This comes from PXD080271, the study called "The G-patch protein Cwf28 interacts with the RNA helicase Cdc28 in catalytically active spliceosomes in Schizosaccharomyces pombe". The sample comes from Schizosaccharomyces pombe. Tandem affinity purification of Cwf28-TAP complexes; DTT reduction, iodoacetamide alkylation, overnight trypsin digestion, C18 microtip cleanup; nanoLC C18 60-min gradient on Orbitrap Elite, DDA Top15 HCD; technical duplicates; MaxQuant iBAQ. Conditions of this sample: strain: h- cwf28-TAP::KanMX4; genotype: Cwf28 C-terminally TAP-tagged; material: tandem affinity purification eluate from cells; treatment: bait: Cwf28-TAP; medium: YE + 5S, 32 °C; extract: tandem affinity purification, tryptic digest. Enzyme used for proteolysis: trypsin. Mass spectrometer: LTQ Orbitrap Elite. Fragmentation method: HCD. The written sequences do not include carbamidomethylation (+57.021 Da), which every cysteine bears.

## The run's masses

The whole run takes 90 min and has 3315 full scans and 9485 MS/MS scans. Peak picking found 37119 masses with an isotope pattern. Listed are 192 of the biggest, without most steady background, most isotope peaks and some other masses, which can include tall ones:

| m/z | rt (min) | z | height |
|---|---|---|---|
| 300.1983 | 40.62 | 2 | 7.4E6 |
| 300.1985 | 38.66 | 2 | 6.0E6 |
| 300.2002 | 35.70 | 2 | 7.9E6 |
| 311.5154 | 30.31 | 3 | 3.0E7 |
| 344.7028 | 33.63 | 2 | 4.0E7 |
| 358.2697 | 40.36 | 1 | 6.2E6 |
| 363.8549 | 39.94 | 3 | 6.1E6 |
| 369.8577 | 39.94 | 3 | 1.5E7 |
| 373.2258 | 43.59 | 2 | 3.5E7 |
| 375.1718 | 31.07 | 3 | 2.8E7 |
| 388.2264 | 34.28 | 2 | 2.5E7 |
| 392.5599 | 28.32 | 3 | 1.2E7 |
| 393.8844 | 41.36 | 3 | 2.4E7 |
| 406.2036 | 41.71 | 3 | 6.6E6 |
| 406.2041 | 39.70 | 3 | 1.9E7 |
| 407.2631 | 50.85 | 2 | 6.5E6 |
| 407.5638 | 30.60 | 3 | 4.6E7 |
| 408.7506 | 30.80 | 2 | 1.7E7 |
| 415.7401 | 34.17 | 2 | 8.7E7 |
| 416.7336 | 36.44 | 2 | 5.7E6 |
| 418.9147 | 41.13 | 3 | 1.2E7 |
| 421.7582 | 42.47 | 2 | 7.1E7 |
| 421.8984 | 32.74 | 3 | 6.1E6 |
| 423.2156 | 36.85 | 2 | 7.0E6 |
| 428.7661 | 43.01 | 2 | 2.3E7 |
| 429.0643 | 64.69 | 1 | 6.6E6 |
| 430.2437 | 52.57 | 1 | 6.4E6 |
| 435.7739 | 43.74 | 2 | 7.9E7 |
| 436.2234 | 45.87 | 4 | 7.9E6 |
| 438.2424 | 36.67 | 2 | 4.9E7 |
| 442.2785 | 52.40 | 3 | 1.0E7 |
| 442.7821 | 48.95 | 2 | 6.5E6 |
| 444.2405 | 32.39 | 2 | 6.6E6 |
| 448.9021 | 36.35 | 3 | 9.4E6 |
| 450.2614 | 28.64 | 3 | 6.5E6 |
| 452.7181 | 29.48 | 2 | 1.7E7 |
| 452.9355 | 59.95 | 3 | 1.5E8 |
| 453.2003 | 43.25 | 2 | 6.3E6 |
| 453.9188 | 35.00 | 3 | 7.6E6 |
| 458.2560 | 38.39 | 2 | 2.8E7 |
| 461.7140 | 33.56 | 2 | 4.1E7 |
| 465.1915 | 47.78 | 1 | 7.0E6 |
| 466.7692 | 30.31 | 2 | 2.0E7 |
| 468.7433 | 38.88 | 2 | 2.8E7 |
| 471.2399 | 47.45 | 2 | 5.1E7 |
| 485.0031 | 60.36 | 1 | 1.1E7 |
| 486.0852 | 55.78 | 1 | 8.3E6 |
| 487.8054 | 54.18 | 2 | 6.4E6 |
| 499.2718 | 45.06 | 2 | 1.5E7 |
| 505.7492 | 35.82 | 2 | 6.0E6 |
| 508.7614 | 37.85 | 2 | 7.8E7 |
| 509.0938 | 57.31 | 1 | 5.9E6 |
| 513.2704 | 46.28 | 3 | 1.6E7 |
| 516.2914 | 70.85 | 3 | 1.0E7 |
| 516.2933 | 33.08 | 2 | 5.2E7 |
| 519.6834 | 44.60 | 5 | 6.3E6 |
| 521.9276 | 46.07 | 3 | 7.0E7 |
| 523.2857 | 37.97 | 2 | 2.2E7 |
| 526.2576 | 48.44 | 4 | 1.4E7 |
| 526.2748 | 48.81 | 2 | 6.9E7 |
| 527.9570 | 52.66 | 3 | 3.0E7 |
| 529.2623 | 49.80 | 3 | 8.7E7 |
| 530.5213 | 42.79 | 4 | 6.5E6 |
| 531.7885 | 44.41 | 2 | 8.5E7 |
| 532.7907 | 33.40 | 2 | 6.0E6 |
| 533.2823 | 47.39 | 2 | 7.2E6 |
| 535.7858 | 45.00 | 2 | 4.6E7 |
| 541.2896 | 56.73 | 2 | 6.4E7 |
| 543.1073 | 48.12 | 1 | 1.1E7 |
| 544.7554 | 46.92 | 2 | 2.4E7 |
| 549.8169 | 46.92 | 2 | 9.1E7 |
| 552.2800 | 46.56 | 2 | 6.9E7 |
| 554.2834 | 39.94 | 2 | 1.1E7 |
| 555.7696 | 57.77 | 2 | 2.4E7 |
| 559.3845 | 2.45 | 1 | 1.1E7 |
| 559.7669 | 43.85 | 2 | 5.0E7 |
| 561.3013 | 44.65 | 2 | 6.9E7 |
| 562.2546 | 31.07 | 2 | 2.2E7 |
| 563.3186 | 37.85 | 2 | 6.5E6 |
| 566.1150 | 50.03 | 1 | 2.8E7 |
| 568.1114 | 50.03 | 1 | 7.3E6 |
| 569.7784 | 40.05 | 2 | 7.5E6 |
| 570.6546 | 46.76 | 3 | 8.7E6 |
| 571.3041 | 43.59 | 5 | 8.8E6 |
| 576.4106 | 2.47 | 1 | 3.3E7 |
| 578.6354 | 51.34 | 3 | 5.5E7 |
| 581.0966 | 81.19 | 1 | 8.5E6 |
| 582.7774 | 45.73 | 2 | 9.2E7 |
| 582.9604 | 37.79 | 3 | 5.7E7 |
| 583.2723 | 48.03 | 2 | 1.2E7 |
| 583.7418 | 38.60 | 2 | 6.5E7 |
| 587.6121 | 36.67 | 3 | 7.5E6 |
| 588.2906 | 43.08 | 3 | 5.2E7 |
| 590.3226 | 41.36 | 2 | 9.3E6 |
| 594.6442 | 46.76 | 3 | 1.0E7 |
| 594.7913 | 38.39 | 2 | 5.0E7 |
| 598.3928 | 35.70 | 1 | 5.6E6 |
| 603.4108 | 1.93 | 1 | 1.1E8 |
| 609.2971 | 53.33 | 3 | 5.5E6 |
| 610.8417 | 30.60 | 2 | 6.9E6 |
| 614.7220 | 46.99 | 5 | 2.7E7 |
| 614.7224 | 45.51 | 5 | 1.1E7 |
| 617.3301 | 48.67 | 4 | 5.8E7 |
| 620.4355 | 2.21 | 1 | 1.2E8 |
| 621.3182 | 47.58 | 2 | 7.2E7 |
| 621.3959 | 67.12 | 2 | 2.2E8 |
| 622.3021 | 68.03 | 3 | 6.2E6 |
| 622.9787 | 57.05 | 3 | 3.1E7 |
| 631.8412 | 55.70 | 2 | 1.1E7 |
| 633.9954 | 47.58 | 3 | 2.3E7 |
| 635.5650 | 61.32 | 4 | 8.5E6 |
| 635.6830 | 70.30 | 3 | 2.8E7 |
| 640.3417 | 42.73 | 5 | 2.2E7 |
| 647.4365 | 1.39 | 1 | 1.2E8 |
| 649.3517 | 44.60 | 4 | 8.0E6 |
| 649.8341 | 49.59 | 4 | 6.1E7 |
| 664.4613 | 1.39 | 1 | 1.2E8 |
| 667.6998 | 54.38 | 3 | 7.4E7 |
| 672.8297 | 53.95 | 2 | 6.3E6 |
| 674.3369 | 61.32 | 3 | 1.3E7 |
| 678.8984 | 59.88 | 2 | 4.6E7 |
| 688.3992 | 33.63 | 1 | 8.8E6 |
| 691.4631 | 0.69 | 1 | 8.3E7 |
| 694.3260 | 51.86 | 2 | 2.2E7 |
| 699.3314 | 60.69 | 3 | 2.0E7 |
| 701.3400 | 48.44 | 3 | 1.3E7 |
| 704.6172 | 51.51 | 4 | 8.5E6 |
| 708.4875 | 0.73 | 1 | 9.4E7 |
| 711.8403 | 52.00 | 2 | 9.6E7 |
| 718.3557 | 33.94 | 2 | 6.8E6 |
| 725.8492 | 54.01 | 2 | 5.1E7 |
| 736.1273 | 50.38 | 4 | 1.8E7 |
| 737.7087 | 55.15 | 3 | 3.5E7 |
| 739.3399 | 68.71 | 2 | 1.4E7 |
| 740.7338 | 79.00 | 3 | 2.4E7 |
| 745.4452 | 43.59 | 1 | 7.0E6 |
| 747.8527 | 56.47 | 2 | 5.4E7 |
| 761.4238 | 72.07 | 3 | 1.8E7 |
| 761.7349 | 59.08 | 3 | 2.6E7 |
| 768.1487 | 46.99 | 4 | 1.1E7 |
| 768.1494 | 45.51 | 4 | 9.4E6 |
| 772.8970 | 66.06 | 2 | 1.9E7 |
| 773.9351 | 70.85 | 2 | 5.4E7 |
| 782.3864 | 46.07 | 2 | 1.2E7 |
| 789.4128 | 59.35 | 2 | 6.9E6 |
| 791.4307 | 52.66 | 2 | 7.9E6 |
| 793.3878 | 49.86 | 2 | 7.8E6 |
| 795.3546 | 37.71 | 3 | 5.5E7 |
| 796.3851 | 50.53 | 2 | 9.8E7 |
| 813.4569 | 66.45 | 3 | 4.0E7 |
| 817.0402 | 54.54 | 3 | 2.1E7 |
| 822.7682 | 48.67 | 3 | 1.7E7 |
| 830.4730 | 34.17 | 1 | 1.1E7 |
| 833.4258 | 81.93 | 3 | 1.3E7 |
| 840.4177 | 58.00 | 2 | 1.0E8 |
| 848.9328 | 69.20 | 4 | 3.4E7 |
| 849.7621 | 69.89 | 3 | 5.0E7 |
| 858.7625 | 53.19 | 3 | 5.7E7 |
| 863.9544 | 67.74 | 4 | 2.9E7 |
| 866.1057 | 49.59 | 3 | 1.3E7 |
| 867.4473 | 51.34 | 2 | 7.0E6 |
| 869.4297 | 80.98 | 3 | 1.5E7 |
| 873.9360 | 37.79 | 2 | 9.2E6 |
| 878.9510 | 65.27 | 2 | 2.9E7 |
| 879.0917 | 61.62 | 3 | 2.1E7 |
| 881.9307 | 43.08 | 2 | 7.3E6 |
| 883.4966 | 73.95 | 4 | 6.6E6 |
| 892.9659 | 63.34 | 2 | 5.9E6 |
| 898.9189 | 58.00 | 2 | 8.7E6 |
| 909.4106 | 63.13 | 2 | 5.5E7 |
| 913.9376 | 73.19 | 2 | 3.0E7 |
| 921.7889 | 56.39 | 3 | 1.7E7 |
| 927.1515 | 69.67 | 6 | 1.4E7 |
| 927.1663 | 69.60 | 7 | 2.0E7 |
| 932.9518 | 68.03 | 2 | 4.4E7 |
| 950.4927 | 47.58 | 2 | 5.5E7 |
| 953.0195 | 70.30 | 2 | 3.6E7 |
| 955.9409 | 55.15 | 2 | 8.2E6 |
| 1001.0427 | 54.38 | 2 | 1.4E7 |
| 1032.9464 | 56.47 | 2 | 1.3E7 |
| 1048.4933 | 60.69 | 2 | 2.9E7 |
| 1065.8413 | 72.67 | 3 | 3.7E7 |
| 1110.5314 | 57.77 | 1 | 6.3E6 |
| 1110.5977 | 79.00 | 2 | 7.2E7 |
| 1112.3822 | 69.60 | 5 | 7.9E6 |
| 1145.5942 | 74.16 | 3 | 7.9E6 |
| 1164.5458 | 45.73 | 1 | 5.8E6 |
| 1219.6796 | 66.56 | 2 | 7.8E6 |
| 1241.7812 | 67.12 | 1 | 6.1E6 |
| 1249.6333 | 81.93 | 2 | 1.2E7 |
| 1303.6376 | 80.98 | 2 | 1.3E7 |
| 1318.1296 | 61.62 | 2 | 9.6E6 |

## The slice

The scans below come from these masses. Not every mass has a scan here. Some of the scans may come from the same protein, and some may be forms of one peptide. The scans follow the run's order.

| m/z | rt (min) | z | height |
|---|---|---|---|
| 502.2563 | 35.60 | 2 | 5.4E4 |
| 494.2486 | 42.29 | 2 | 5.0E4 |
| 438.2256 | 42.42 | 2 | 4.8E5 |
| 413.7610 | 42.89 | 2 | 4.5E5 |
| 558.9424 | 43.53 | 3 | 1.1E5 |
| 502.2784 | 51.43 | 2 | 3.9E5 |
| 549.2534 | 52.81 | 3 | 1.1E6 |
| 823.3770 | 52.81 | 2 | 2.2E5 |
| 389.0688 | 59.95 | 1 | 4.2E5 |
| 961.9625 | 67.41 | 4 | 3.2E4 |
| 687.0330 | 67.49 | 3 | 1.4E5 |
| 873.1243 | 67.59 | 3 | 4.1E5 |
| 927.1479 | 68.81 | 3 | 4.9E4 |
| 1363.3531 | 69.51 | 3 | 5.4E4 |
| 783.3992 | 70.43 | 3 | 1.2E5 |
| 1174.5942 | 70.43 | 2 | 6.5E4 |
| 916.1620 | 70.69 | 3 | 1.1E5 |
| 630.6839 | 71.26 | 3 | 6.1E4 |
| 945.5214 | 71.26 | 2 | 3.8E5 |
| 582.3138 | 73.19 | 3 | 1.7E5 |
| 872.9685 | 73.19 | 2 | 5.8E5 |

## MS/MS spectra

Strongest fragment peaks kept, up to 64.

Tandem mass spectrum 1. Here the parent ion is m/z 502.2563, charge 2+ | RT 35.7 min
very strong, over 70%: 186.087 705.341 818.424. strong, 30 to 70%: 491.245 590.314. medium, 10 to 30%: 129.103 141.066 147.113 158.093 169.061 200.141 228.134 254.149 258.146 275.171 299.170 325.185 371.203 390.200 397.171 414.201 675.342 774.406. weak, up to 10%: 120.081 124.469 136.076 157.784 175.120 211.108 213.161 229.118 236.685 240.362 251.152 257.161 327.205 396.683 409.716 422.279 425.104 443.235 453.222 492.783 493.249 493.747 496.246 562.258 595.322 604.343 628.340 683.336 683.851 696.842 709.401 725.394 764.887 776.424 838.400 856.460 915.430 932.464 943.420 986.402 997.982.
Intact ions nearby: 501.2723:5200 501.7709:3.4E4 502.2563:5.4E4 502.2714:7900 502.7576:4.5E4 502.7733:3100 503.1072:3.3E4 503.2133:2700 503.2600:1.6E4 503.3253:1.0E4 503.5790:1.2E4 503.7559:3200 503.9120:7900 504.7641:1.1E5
Ranked matches:
* ANLDVTDQK - secure, 99%
Source protein: Enolase 1-1 (eno101, P40370)
Assignments:
| m/z | ion |
|---|---|
| 129.103 | y(1)-H2O |
| 147.113 | y(1) |
| 158.093 | a(2) |
| 169.061 | b(2)-NH3 |
| 186.087 | b(2) |
| 200.141 | internal-NL-CO |
| 228.134 | internal-NL |
| 229.118 | internal-LD |
| 257.161 | y(2)-H2O |
| 258.146 | y(2)-NH3 |
| 275.171 | y(2) |
| 299.170 | b(3) |
| 390.200 | y(3) |
| 397.171 | b(4)-NH3 |
| 409.716 | y(7)++ |
| 414.201 | b(4) |
| 491.245 | y(4) |
| 493.249 | precursor-H2O++ |
| 493.747 | precursor-NH3++ |
| 590.314 | y(5) |
| 705.341 | y(6) |
| 818.424 | y(7) |
| 932.464 | y(8) |

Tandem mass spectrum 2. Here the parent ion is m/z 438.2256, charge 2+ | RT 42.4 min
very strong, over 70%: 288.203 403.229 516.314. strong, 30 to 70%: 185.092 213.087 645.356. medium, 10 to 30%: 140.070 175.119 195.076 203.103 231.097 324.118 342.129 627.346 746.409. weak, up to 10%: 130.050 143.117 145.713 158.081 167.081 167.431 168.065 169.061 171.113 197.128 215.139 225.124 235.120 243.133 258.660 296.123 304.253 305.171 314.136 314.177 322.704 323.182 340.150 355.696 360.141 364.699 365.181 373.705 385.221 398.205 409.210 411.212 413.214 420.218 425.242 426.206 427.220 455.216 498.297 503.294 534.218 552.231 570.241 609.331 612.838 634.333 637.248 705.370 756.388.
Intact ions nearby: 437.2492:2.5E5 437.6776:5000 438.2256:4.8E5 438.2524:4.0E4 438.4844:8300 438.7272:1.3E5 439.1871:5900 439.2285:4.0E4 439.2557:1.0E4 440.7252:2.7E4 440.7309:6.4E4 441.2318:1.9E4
Ranked matches:
* ETELDLR - secure, 99%
Source protein: U2 small nuclear ribonucleoprotein A' (lea1, Q9USX8)
Assignments:
| m/z | ion |
|---|---|
| 175.119 | y(1) |
| 203.103 | a(2) |
| 213.087 | b(2)-H2O |
| 215.139 | internal-EL-CO |
| 225.124 | internal-EL-H2O |
| 231.097 | b(2) |
| 243.133 | internal-EL |
| 258.660 | y(4)++ |
| 288.203 | y(2) |
| 314.177 | y(5)-H2O++ |
| 323.182 | y(5)++ |
| 342.129 | b(3)-H2O |
| 360.141 | b(3) |
| 364.699 | y(6)-H2O++ |
| 373.705 | y(6)++ |
| 385.221 | y(3)-H2O |
| 403.229 | y(3) |
| 455.216 | b(4)-H2O |
| 516.314 | y(4) |
| 570.241 | b(5)-H2O |
| 627.346 | y(5)-H2O |
| 645.356 | y(5) |
| 746.409 | y(6) |

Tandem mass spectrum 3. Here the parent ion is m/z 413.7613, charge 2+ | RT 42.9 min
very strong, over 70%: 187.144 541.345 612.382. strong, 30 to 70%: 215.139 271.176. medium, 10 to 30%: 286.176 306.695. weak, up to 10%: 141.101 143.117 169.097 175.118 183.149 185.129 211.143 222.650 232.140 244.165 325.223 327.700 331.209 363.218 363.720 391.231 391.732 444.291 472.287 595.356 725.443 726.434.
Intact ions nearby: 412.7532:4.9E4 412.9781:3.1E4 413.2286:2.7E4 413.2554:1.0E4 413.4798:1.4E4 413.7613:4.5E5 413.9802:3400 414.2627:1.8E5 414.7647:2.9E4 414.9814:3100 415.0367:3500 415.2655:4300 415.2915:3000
Ranked matches:
* TIAPIVGR - secure, 99%
Source protein: Pre-mRNA-splicing factor cdc5 (cdc5, P39964)
Assignments:
| m/z | ion |
|---|---|
| 141.101 | internal-AP-CO |
| 169.097 | internal-AP |
| 175.118 | y(1) |
| 183.149 | internal-PI-CO |
| 185.129 | internal-IA |
| 187.144 | a(2) |
| 211.143 | internal-PI |
| 215.139 | b(2) |
| 222.650 | y(4)++ |
| 232.140 | y(2) |
| 271.176 | y(5)++ |
| 286.176 | b(3) |
| 306.695 | y(6)++ |
| 331.209 | y(3) |
| 444.291 | y(4) |
| 541.345 | y(5) |
| 595.356 | y(6)-NH3 |
| 612.382 | y(6) |

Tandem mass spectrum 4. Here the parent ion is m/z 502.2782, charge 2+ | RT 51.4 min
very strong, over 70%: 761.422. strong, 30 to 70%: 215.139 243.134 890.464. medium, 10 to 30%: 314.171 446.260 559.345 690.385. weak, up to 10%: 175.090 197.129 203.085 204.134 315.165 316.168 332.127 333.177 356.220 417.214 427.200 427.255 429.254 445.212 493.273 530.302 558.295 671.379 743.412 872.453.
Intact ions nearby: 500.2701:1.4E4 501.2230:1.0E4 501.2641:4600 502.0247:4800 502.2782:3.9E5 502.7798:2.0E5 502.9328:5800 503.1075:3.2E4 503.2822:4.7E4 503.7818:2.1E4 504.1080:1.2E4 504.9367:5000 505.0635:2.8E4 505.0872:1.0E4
Ranked matches:
* LEAMLLEGK - secure, 99%
Source protein: U2 small nuclear ribonucleoprotein A' (lea1, Q9USX8)
Assignments:
| m/z | ion |
|---|---|
| 175.090 | internal-AM-CO |
| 203.085 | internal-AM |
| 204.134 | y(2) |
| 215.139 | a(2) |
| 243.134 | b(2) |
| 314.171 | b(3) |
| 315.165 | y(3)-H2O |
| 316.168 | internal-AML |
| 332.127 | internal-EAM |
| 333.177 | y(3) |
| 356.220 | internal-LLE |
| 417.214 | a(4) |
| 427.200 | b(4)-H2O |
| 429.254 | internal-AMLL |
| 445.212 | b(4) |
| 446.260 | y(4) |
| 493.273 | precursor-H2O++ |
| 530.302 | a(5) |
| 558.295 | b(5) |
| 559.345 | y(5) |
| 671.379 | b(6) |
| 690.385 | y(6) |
| 743.412 | y(7)-H2O |
| 761.422 | y(7) |
| 872.453 | y(8)-H2O |
| 890.464 | y(8) |

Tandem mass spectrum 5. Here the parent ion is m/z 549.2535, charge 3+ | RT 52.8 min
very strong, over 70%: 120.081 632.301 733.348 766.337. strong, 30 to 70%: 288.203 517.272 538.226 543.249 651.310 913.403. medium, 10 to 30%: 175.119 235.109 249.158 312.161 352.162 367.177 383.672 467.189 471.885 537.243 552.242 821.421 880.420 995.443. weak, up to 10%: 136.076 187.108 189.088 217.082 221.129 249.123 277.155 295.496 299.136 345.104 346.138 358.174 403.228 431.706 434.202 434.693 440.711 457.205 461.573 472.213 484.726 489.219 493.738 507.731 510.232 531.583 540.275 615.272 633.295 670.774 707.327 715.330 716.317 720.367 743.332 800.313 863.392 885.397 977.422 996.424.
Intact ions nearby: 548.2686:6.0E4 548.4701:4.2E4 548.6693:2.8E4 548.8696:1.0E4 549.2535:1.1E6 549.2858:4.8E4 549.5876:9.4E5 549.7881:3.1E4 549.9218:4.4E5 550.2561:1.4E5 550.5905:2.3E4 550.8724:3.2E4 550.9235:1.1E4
Ranked matches:
* DVHDAIDFTDNDIR - secure, 99%
Source protein: U2 small nuclear ribonucleoprotein A' (lea1, Q9USX8)
Assignments:
| m/z | ion |
|---|---|
| 120.081 | imm. F |
| 175.119 | y(1) |
| 187.108 | a(2) |
| 189.088 | internal-TD-CO |
| 217.082 | internal-TD |
| 221.129 | internal-FT-CO |
| 249.123 | internal-FT |
| 288.203 | y(2) |
| 345.104 | internal-DND |
| 352.162 | b(3) |
| 358.174 | y(6)-H2O++ |
| 367.177 | y(6)++ |
| 383.672 | b(7)++ |
| 403.228 | y(3) |
| 431.706 | y(7)-H2O++ |
| 440.711 | y(7)++ |
| 457.205 | b(8)++ |
| 467.189 | b(4) |
| 489.219 | y(8)-H2O++ |
| 507.731 | b(9)++ |
| 510.232 | a(5) |
| 517.272 | y(4) |
| 538.226 | b(5) |
| 543.249 | precursor-H2O+++ |
| 615.272 | y(5)-NH3 |
| 632.301 | y(5) |
| 633.295 | b(6)-H2O |
| 651.310 | b(6) |
| 670.774 | b(12)-H2O++ |
| 707.327 | y(12)-H2O++ |
| 715.330 | y(6)-H2O |
| 733.348 | y(6) |
| 766.337 | b(7) |
| 863.392 | y(7)-NH3 |
| 880.420 | y(7) |
| 913.403 | b(8) |
| 995.443 | y(8) |

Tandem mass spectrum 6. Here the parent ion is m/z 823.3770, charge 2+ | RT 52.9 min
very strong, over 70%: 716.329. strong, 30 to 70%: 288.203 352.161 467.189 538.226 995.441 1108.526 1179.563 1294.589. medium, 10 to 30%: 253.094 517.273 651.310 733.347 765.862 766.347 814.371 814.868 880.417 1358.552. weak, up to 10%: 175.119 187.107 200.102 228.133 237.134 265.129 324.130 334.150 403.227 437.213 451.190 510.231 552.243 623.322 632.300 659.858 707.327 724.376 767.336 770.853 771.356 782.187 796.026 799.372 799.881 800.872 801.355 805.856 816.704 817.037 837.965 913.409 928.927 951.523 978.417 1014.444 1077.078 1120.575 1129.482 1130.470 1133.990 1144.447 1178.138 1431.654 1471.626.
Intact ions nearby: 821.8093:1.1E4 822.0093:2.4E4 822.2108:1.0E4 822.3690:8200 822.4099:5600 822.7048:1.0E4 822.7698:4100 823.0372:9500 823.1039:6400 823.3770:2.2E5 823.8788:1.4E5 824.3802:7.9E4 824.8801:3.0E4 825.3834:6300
Same neutral mass as scan 5, in a different charge state and at about the same time. The peaks in common include scan 5's y(1), y(2), y(3), y(4), y(5), y(6), y(7) and y(8).
Ranked matches:
* DVHDAIDFTDNDIR - secure, 99%
Source protein: U2 small nuclear ribonucleoprotein A' (lea1, Q9USX8)
Assignments:
| m/z | ion |
|---|---|
| 175.119 | y(1) |
| 187.107 | a(2) |
| 237.134 | internal-VH |
| 253.094 | internal-HD |
| 288.203 | y(2) |
| 324.130 | internal-HDA |
| 334.150 | b(3)-H2O |
| 352.161 | b(3) |
| 403.227 | y(3) |
| 437.213 | internal-HDAI |
| 467.189 | b(4) |
| 510.231 | a(5) |
| 517.273 | y(4) |
| 538.226 | b(5) |
| 632.300 | y(5) |
| 651.310 | b(6) |
| 707.327 | y(12)-H2O++ |
| 716.329 | y(12)++ |
| 733.347 | y(6) |
| 765.862 | y(13)++ |
| 814.371 | precursor-H2O++ |
| 814.868 | precursor-NH3++ |
| 880.417 | y(7) |
| 913.409 | b(8) |
| 978.417 | y(8)-NH3 |
| 995.441 | y(8) |
| 1014.444 | b(9) |
| 1108.526 | y(9) |
| 1129.482 | b(10) |
| 1179.563 | y(10) |
| 1294.589 | y(11) |
| 1358.552 | b(12) |
| 1431.654 | y(12) |
| 1471.626 | b(13) |

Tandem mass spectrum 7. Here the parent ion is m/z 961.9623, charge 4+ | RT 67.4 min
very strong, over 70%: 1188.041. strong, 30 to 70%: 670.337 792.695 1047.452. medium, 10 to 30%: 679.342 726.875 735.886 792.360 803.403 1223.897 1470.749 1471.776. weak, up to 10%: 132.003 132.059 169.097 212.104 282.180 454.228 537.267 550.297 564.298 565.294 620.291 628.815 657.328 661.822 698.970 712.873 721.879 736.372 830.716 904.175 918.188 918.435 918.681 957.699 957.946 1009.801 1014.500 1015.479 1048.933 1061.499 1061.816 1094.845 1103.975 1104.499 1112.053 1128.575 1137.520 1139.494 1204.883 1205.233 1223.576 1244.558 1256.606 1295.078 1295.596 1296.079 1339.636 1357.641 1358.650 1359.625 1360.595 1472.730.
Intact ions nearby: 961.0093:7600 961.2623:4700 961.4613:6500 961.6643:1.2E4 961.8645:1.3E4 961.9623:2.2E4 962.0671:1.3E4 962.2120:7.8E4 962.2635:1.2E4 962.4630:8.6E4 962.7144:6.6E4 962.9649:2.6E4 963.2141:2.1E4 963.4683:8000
Ranked matches:
* LRFGEAEPNLETLPALPDAIDMDEDEKEMLSEAR - probable, 90%
Source protein: Pre-mRNA-splicing factor cdc5 (cdc5, P39964)
Assignments:
| m/z | ion |
|---|---|
| 169.097 | internal-PA |
| 212.104 | internal-PN |
| 282.180 | internal-LPA |
| 454.228 | internal-EPNL |
| 564.298 | b(10)++ |
| 565.294 | internal-PALPDA |
| 628.815 | b(11)++ |
| 657.328 | b(6)-NH3 |
| 670.337 | b(12)-H2O++ |
| 679.342 | b(12)++ |
| 726.875 | b(13)-H2O++ |
| 735.886 | b(13)++ |
| 792.360 | y(21)+++ |
| 792.695 | y(21)+++ iso1 |
| 803.403 | b(7) |
| 957.699 | precursor-NH3++++ |
| 957.946 | precursor-NH3++++ iso1 |
| 1014.500 | b(9) |
| 1047.452 | y(18)++ |
| 1103.975 | y(19)++ |
| 1139.494 | y(20)++ |
| 1188.041 | y(21)++ |
| 1244.558 | y(22)++ |
| 1256.606 | b(11) |
| 1359.625 | y(24)++ |
| 1470.749 | b(13) |

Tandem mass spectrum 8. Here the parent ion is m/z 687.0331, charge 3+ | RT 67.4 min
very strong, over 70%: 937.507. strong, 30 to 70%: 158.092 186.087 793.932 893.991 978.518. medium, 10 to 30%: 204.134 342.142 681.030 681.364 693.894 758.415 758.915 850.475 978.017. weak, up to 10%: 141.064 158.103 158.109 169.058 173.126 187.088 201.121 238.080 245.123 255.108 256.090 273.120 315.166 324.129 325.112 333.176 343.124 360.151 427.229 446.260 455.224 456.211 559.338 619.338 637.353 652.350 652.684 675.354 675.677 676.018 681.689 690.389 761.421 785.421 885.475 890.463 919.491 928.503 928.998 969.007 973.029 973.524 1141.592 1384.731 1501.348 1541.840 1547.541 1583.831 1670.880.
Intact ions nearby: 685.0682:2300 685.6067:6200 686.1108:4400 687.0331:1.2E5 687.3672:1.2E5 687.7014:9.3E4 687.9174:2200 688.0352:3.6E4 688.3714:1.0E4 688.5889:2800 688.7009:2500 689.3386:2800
Compared with scan 4, the neutral mass is about 1055.54 Da heavier. Recurring here: scan 4's y(2), y(3), y(4), y(5), y(6), y(7) and y(8).
Ranked matches:
* NASSIAEINRLEAMLLEGK - secure, 99%
Source protein: U2 small nuclear ribonucleoprotein A' (lea1, Q9USX8)
Assignments:
| m/z | ion |
|---|---|
| 158.092 | a(2) |
| 169.058 | b(2)-NH3 |
| 186.087 | b(2) |
| 201.121 | internal-SI |
| 204.134 | y(2) |
| 245.123 | a(3) |
| 255.108 | b(3)-H2O |
| 256.090 | b(3)-NH3 |
| 273.120 | b(3) |
| 315.166 | y(3)-H2O |
| 333.176 | y(3) |
| 342.142 | b(4)-H2O |
| 343.124 | b(4)-NH3 |
| 360.151 | b(4) |
| 446.260 | y(4) |
| 455.224 | b(5)-H2O |
| 456.211 | b(5)-NH3 |
| 559.338 | y(5) |
| 637.353 | y(11)++ |
| 681.030 | precursor-H2O+++ |
| 681.364 | precursor-NH3+++ |
| 690.389 | y(6) |
| 693.894 | y(12)++ |
| 758.415 | y(13)++ |
| 758.915 | y(13)++ iso1 |
| 761.421 | y(7) |
| 785.421 | y(14)-NH3++ |
| 793.932 | y(14)++ |
| 850.475 | y(15)++ |
| 885.475 | y(16)-NH3++ |
| 890.463 | y(8) |
| 893.991 | y(16)++ |
| 928.503 | y(17)-H2O++ |
| 928.998 | y(17)-NH3++ |
| 937.507 | y(17)++ |
| 973.029 | y(18)++ |
| 973.524 | y(18)++ iso1 |

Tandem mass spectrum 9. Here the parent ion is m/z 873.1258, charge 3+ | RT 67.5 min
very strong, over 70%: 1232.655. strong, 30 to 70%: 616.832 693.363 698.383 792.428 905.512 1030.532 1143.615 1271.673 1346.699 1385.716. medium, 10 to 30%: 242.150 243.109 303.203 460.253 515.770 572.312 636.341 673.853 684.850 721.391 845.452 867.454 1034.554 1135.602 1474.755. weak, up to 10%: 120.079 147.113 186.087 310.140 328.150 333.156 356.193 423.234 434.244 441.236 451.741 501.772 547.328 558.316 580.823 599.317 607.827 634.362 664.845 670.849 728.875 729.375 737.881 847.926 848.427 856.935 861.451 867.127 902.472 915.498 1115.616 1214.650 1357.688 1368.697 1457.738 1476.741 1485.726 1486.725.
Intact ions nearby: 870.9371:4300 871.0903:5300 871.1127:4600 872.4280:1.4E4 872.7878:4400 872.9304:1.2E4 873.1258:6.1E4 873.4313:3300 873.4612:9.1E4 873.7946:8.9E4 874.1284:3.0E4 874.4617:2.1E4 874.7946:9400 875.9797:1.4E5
Ranked matches:
* LRAEEVFGQIQNPTEIASSIMGVK - secure, 99%
Source protein: U2 small nuclear ribonucleoprotein A' (lea1, Q9USX8)
Assignments:
| m/z | ion |
|---|---|
| 120.079 | imm. F |
| 147.113 | y(1) |
| 186.087 | internal-GQ |
| 242.150 | internal-QI |
| 243.109 | internal-QN |
| 303.203 | y(3) |
| 310.140 | internal-PTE-H2O |
| 328.150 | internal-PTE |
| 333.156 | internal-FGQ |
| 356.193 | internal-IQN |
| 423.234 | b(7)++ |
| 434.244 | y(4) |
| 441.236 | internal-PTEI |
| 451.741 | b(8)++ |
| 515.770 | b(9)++ |
| 547.328 | y(5) |
| 572.312 | b(10)++ |
| 599.317 | b(5) |
| 607.827 | y(12)-H2O++ |
| 616.832 | y(12)++ |
| 634.362 | y(6) |
| 636.341 | b(11)++ |
| 664.845 | y(13)-H2O++ |
| 673.853 | y(13)++ |
| 684.850 | b(12)-NH3++ |
| 693.363 | b(12)++ |
| 698.383 | b(6) |
| 721.391 | y(7) |
| 728.875 | y(14)-H2O++ |
| 729.375 | y(14)-NH3++ |
| 737.881 | y(14)++ |
| 792.428 | y(8) |
| 845.452 | b(7) |
| 847.926 | b(15)-H2O++ |
| 848.427 | b(15)-NH3++ |
| 856.935 | b(15)++ |
| 867.127 | precursor-H2O+++ |
| 867.454 | precursor-NH3+++ |
| 902.472 | b(8) |
| 905.512 | y(9) |
| 1030.532 | b(9) |
| 1034.554 | y(10) |
| 1115.616 | a(10) |
| 1135.602 | y(11) |
| 1143.615 | b(10) |
| 1214.650 | y(12)-H2O |
| 1232.655 | y(12) |
| 1271.673 | b(11) |
| 1346.699 | y(13) |
| 1368.697 | b(12)-NH3 |
| 1385.716 | b(12) |
| 1457.738 | y(14)-NH3 |
| 1474.755 | y(14) |

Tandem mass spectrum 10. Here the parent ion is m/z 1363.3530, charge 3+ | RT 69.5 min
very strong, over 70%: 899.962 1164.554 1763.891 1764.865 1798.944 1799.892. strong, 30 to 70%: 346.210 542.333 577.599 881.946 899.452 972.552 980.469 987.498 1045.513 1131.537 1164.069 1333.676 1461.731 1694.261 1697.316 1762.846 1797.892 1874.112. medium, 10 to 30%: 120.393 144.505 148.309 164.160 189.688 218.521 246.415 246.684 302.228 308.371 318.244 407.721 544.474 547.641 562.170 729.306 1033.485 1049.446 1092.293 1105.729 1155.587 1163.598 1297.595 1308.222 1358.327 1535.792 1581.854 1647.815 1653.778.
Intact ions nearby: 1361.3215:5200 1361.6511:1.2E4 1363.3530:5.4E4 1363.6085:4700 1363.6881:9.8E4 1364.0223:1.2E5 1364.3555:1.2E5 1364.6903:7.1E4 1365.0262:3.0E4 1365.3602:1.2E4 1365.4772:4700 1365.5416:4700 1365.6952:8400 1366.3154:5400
Ranked matches:
* TLSLAQNHLQEIADLDPLASCPQLTNLSCIDNPVAQK - uncertain, 60%
Source protein: U2 small nuclear ribonucleoprotein A' (lea1, Q9USX8), if the peptide is right
Assignments:
| m/z | ion |
|---|---|
| 346.210 | y(3) |
| 542.333 | y(5) |
| 881.946 | b(16)++ |
| 899.452 | y(16)++ |
| 1131.537 | y(10) |
| 1163.598 | y(21)++ |
| 1764.865 | b(32)-H2O++ |
| 1797.892 | y(16) |

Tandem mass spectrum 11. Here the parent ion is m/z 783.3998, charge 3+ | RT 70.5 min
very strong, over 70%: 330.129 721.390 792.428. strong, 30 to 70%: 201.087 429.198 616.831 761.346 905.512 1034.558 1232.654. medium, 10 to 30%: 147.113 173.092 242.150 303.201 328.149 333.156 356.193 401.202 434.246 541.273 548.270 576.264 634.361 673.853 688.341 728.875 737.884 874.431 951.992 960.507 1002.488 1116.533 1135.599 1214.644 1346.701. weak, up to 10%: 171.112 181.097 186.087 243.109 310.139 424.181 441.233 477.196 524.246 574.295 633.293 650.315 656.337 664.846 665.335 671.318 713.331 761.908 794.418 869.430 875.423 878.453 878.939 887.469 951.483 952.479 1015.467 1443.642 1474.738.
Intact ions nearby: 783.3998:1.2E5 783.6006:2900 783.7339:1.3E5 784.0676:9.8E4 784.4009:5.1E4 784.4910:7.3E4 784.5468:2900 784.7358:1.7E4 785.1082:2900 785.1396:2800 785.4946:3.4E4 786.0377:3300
Against scan 9, this peptide measures about 269.18 Da lighter. The peaks in common include scan 9's y(9), y(10), y(11), y(12), y(12)++, y(13), y(13)++ and y(14)++. Shifted by that mass: that scan's b(5) to 330.129 (b(3) here), b(6) to 429.198 (b(4) here), b(7) to 576.264 (b(5) here), b(8) to 633.293 (b(6) here), b(9) to 761.346 (b(7) here).
Ranked matches:
* AEEVFGQIQNPTEIASSIMGVK - secure, 99%
Source protein: U2 small nuclear ribonucleoprotein A' (lea1, Q9USX8)
Assignments:
| m/z | ion |
|---|---|
| 147.113 | y(1) |
| 173.092 | a(2) |
| 186.087 | internal-GQ |
| 201.087 | b(2) |
| 242.150 | internal-QI |
| 243.109 | internal-QN |
| 303.201 | y(3) |
| 310.139 | internal-PTE-H2O |
| 328.149 | internal-PTE |
| 330.129 | b(3) |
| 333.156 | internal-FGQ |
| 356.193 | internal-IQN |
| 401.202 | a(4) |
| 429.198 | b(4) |
| 434.246 | y(4) |
| 441.233 | internal-PTEI |
| 548.270 | a(5) |
| 576.264 | b(5) |
| 616.831 | y(12)++ |
| 633.293 | b(6) |
| 634.361 | y(6) |
| 664.846 | y(13)-H2O++ |
| 665.335 | y(13)-NH3++ |
| 673.853 | y(13)++ |
| 721.390 | y(7) |
| 728.875 | y(14)-H2O++ |
| 737.884 | y(14)++ |
| 761.346 | b(7) |
| 792.428 | y(8) |
| 794.418 | y(15)++ |
| 874.431 | b(8) |
| 878.453 | y(17)-NH3++ |
| 905.512 | y(9) |
| 951.992 | y(18)-NH3++ |
| 960.507 | y(18)++ |
| 1002.488 | b(9) |
| 1034.558 | y(10) |
| 1116.533 | b(10) |
| 1135.599 | y(11) |
| 1214.644 | y(12)-H2O |
| 1232.654 | y(12) |
| 1346.701 | y(13) |

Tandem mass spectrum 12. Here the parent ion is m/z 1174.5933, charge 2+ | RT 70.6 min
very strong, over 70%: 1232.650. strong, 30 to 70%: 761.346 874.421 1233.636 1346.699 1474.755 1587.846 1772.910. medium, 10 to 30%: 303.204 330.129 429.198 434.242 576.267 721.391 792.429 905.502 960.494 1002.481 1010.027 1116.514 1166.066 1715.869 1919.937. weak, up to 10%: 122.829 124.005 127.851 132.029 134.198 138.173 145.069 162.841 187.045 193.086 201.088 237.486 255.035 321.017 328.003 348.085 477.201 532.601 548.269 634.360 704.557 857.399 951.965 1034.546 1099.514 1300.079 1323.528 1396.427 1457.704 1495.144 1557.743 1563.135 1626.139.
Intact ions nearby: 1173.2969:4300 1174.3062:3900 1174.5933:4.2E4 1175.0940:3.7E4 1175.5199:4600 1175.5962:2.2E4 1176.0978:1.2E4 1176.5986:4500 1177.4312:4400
The same neutral mass as scan 11, at another charge and at about the same time. Shared peaks include that scan's y(6), y(7), y(8), y(9), y(10), y(12), y(13) and y(18)++.
Ranked matches:
* AEEVFGQIQNPTEIASSIMGVK - secure, 99%
Source protein: U2 small nuclear ribonucleoprotein A' (lea1, Q9USX8)
Assignments:
| m/z | ion |
|---|---|
| 201.088 | b(2) |
| 303.204 | y(3) |
| 330.129 | b(3) |
| 429.198 | b(4) |
| 434.242 | y(4) |
| 548.269 | a(5) |
| 576.267 | b(5) |
| 634.360 | y(6) |
| 721.391 | y(7) |
| 761.346 | b(7) |
| 792.429 | y(8) |
| 857.399 | b(8)-NH3 |
| 874.421 | b(8) |
| 905.502 | y(9) |
| 960.494 | y(18)++ |
| 1002.481 | b(9) |
| 1010.027 | y(19)++ |
| 1034.546 | y(10) |
| 1099.514 | b(10)-NH3 |
| 1116.514 | b(10) |
| 1166.066 | precursor-NH3++ |
| 1232.650 | y(12) |
| 1346.699 | y(13) |
| 1457.704 | y(14)-NH3 |
| 1474.755 | y(14) |
| 1587.846 | y(15) |
| 1715.869 | y(16) |
| 1772.910 | y(17) |

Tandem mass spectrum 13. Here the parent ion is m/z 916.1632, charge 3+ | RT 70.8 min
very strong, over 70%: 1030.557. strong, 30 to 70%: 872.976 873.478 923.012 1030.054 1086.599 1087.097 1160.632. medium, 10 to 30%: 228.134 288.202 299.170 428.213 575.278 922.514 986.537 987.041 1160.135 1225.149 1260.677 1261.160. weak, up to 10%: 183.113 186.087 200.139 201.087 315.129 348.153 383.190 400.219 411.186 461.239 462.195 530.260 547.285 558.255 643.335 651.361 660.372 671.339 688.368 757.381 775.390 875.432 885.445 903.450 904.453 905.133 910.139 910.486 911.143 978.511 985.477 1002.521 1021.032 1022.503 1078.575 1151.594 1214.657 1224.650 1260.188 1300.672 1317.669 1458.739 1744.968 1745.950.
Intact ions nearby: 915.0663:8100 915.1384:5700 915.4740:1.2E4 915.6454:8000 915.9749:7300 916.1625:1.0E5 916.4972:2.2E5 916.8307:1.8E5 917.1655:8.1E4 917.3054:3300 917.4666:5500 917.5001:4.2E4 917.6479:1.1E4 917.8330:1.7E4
Ranked matches:
* LNAEFLSQVPSFISPLKETELDLR - probable, 90%
Source protein: U2 small nuclear ribonucleoprotein A' (lea1, Q9USX8)
Assignments:
| m/z | ion |
|---|---|
| 186.087 | internal-NA |
| 200.139 | a(2) |
| 201.087 | internal-AE |
| 228.134 | b(2) |
| 288.202 | y(2) |
| 299.170 | b(3) |
| 315.129 | internal-NAE |
| 348.153 | internal-AEF |
| 400.219 | a(4) |
| 411.186 | b(4)-NH3 |
| 428.213 | b(4) |
| 461.239 | internal-AEFL |
| 462.195 | internal-NAEF |
| 547.285 | a(5) |
| 558.255 | b(5)-NH3 |
| 575.278 | b(5) |
| 660.372 | a(6) |
| 671.339 | b(6)-NH3 |
| 688.368 | b(6) |
| 757.381 | b(7)-H2O |
| 775.390 | b(7) |
| 872.976 | y(15)++ |
| 873.478 | y(15)++ iso1 |
| 875.432 | y(7) |
| 885.445 | b(8)-H2O |
| 903.450 | b(8) |
| 904.453 | b(8) iso1 |
| 910.139 | precursor-H2O+++ |
| 910.486 | precursor-NH3+++ |
| 922.514 | y(16)++ |
| 923.012 | y(16)++ iso1 |
| 986.537 | y(17)++ |
| 987.041 | y(17)++ iso1 |
| 1002.521 | b(9) |
| 1021.032 | y(18)-H2O++ |
| 1030.054 | y(18)++ |
| 1030.557 | y(18)++ iso1 |
| 1086.599 | y(19)++ |
| 1087.097 | y(19)++ iso1 |
| 1160.135 | y(20)++ |
| 1160.632 | y(20)++ iso1 |
| 1224.650 | y(21)++ |
| 1225.149 | y(21)++ iso1 |
| 1260.188 | y(22)++ |
| 1744.968 | y(15) |

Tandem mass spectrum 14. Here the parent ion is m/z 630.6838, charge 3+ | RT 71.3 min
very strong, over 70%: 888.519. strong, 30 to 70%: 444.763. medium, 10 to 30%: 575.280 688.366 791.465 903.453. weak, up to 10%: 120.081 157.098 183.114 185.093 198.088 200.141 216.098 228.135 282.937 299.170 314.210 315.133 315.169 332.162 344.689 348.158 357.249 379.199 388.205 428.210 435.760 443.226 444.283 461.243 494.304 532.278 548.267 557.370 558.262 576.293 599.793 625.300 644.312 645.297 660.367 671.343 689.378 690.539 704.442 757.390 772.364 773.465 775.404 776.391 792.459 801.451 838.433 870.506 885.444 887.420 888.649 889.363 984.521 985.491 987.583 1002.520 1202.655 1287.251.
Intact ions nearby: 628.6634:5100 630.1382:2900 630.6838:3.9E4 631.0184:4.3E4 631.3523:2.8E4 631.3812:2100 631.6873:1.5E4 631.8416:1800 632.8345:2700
Compared with scan 13, this peptide measures about 856.44 Da lighter. Recurring here: scan 13's b(2), b(3), b(4), b(5), b(6), b(7), b(8) and b(9). Shifted by that mass, divided by the ion's charge: that scan's y(15) to 888.519 (y(8) here), y(15)++ to 444.763 (y(8)++ here), y(16)++ to 494.304 (y(9)++ here).
Ranked matches:
* LNAEFLSQVPSFISPLK - secure, 99%
Source protein: U2 small nuclear ribonucleoprotein A' (lea1, Q9USX8)
Assignments:
| m/z | ion |
|---|---|
| 120.081 | imm. F |
| 157.098 | internal-PS-CO |
| 185.093 | internal-PS |
| 198.088 | internal-SQ-H2O |
| 200.141 | a(2) |
| 216.098 | internal-SQ |
| 228.135 | b(2) |
| 299.170 | b(3) |
| 315.169 | internal-SQV |
| 332.162 | internal-PSF |
| 348.158 | internal-AEF |
| 357.249 | y(3) |
| 428.210 | b(4) |
| 435.760 | y(8)-H2O++ |
| 444.283 | y(4) |
| 444.763 | y(8)++ |
| 494.304 | y(9)++ |
| 532.278 | internal-PSFIS |
| 557.370 | y(5) |
| 558.262 | b(5)-NH3 |
| 575.280 | b(5) |
| 660.367 | a(6) |
| 671.343 | b(6)-NH3 |
| 688.366 | b(6) |
| 704.442 | y(6) |
| 757.390 | b(7)-H2O |
| 773.465 | y(7)-H2O |
| 775.404 | b(7) |
| 791.465 | y(7) |
| 870.506 | y(8)-H2O |
| 885.444 | b(8)-H2O |
| 888.519 | y(8) |
| 903.453 | b(8) |
| 984.521 | b(9)-H2O |
| 985.491 | b(9)-NH3 |
| 987.583 | y(9) |
| 1002.520 | b(9) |
| 1202.655 | y(11) |

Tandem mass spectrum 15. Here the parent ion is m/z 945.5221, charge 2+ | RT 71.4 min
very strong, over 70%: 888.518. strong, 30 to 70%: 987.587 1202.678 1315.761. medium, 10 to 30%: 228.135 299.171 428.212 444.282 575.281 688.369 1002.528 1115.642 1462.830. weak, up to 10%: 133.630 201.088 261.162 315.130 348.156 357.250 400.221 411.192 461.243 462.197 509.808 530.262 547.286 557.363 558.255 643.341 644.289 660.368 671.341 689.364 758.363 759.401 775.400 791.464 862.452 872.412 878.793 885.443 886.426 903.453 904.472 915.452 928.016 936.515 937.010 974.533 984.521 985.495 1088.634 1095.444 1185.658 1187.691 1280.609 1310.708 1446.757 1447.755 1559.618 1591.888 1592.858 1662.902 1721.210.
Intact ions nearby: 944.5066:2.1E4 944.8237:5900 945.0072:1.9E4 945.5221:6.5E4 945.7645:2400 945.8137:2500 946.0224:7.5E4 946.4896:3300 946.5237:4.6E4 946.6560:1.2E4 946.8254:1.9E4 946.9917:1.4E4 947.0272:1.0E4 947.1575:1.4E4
The same neutral mass as scan 14, at another charge and at about the same time. The peaks in common include that scan's b(9), y(3), y(4), y(5), y(7), y(8), y(9) and y(11).
Ranked matches:
* LNAEFLSQVPSFISPLK - secure, 99%
Source protein: U2 small nuclear ribonucleoprotein A' (lea1, Q9USX8)
Assignments:
| m/z | ion |
|---|---|
| 201.088 | internal-AE |
| 228.135 | b(2) |
| 261.162 | internal-FL |
| 299.171 | b(3) |
| 315.130 | internal-NAE |
| 348.156 | internal-AEF |
| 357.250 | y(3) |
| 400.221 | a(4) |
| 411.192 | b(4)-NH3 |
| 428.212 | b(4) |
| 444.282 | y(4) |
| 461.243 | internal-AEFL |
| 462.197 | internal-NAEF |
| 547.286 | a(5) |
| 557.363 | y(5) |
| 558.255 | b(5)-NH3 |
| 575.281 | b(5) |
| 660.368 | a(6) |
| 671.341 | b(6)-NH3 |
| 688.369 | b(6) |
| 758.363 | b(7)-NH3 |
| 775.400 | b(7) |
| 791.464 | y(7) |
| 885.443 | b(8)-H2O |
| 886.426 | b(8)-NH3 |
| 888.518 | y(8) |
| 903.453 | b(8) |
| 936.515 | precursor-H2O++ |
| 937.010 | precursor-NH3++ |
| 974.533 | a(9) |
| 984.521 | b(9)-H2O |
| 985.495 | b(9)-NH3 |
| 987.587 | y(9) |
| 1002.528 | b(9) |
| 1115.642 | y(10) |
| 1185.658 | y(11)-NH3 |
| 1202.678 | y(11) |
| 1315.761 | y(12) |
| 1446.757 | b(13) |
| 1447.755 | b(13) iso1 |
| 1462.830 | y(13) |
| 1591.888 | y(14) |
| 1662.902 | y(15) |

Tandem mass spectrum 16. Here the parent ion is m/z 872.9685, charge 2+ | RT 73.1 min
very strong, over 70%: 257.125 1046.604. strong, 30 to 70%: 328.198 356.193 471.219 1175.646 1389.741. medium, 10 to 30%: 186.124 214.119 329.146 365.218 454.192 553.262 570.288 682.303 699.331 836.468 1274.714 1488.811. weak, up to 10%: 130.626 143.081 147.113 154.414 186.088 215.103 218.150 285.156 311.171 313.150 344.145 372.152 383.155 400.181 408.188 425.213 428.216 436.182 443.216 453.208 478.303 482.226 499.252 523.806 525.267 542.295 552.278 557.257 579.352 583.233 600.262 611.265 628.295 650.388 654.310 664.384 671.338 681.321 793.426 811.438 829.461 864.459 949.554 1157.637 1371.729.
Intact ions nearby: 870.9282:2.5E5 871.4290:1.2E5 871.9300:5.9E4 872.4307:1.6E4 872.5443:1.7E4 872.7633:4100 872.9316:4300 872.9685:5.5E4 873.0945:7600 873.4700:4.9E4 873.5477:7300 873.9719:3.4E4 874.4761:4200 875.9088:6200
Ranked matches:
* AANVDVEPIWATIFAK - secure, 99%
Source protein: Large ribosomal subunit protein P1B (rpp102, P17477) (or a close relative)
Assignments:
| m/z | ion |
|---|---|
| 143.081 | b(2) |
| 147.113 | y(1) |
| 186.088 | internal-AN |
| 186.124 | internal-NV-CO |
| 214.119 | internal-NV |
| 215.103 | internal-VD |
| 218.150 | y(2) |
| 257.125 | b(3) |
| 285.156 | internal-ANV |
| 328.198 | a(4) |
| 329.146 | internal-NVD |
| 344.145 | internal-DVE |
| 356.193 | b(4) |
| 365.218 | y(3) |
| 400.181 | internal-ANVD |
| 428.216 | internal-NVDV |
| 443.216 | internal-VDVE |
| 453.208 | b(5)-H2O |
| 454.192 | b(5)-NH3 |
| 471.219 | b(5) |
| 478.303 | y(4) |
| 523.806 | y(9)++ |
| 542.295 | a(6) |
| 552.278 | b(6)-H2O |
| 553.262 | b(6)-NH3 |
| 570.288 | b(6) |
| 579.352 | y(5) |
| 650.388 | y(6) |
| 671.338 | a(7) |
| 681.321 | b(7)-H2O |
| 682.303 | b(7)-NH3 |
| 699.331 | b(7) |
| 836.468 | y(7) |
| 864.459 | precursor-NH3++ |
| 949.554 | y(8) |
| 1046.604 | y(9) |
| 1157.637 | y(10)-H2O |
| 1175.646 | y(10) |
| 1274.714 | y(11) |
| 1371.729 | y(12)-H2O |
| 1389.741 | y(12) |
| 1488.811 | y(13) |

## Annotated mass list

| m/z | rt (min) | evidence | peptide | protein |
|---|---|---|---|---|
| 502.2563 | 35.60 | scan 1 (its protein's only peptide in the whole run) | ANLDVTDQK | eno101 (rests on one peptide) |
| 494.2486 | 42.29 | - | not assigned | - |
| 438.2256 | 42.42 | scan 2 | ETELDLR | lea1 |
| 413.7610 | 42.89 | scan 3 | TIAPIVGR | cdc5 |
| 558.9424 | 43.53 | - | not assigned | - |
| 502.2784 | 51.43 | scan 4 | LEAMLLEGK | lea1 |
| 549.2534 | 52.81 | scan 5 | DVHDAIDFTDNDIR | lea1 |
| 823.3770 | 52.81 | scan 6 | DVHDAIDFTDNDIR | lea1 |
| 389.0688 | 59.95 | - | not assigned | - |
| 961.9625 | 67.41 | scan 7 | LRFGEAEPNLETLPALPDAIDMDEDEKEMLSEAR | cdc5 |
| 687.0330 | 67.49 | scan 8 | NASSIAEINRLEAMLLEGK | lea1 |
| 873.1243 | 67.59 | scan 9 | LRAEEVFGQIQNPTEIASSIMGVK | lea1 |
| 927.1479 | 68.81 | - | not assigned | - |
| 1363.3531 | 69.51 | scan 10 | TLSLAQNHLQEIADLDPLASCPQLTNLSCIDNPVAQK (uncertain) | lea1, if the peptide is right |
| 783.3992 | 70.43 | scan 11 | AEEVFGQIQNPTEIASSIMGVK | lea1 |
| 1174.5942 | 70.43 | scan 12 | AEEVFGQIQNPTEIASSIMGVK | lea1 |
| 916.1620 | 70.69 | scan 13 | LNAEFLSQVPSFISPLKETELDLR | lea1 |
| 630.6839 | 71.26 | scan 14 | LNAEFLSQVPSFISPLK | lea1 |
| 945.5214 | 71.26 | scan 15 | LNAEFLSQVPSFISPLK | lea1 |
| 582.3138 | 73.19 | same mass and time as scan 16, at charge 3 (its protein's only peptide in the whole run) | AANVDVEPIWATIFAK | rpp102 (or a close relative) (rests on one peptide) |
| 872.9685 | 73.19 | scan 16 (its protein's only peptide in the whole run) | AANVDVEPIWATIFAK | rpp102 (or a close relative) (rests on one peptide) |

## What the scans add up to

- Scans 2, 4, 5, 6, 8, 9, 11, 12, 13, 14 and 15: 8 peptides of U2 small nuclear ribonucleoprotein A' (lea1, Q9USX8). These scans cover residues 3-26, 41-54, 155-178 and 218-236 of its 239 residues. Scan 10 may belong here too.
- Scans 3 and 7: 2 peptides of Pre-mRNA-splicing factor cdc5 (cdc5, P39964). These scans cover residues 82-89 and 134-167 of its 757 residues.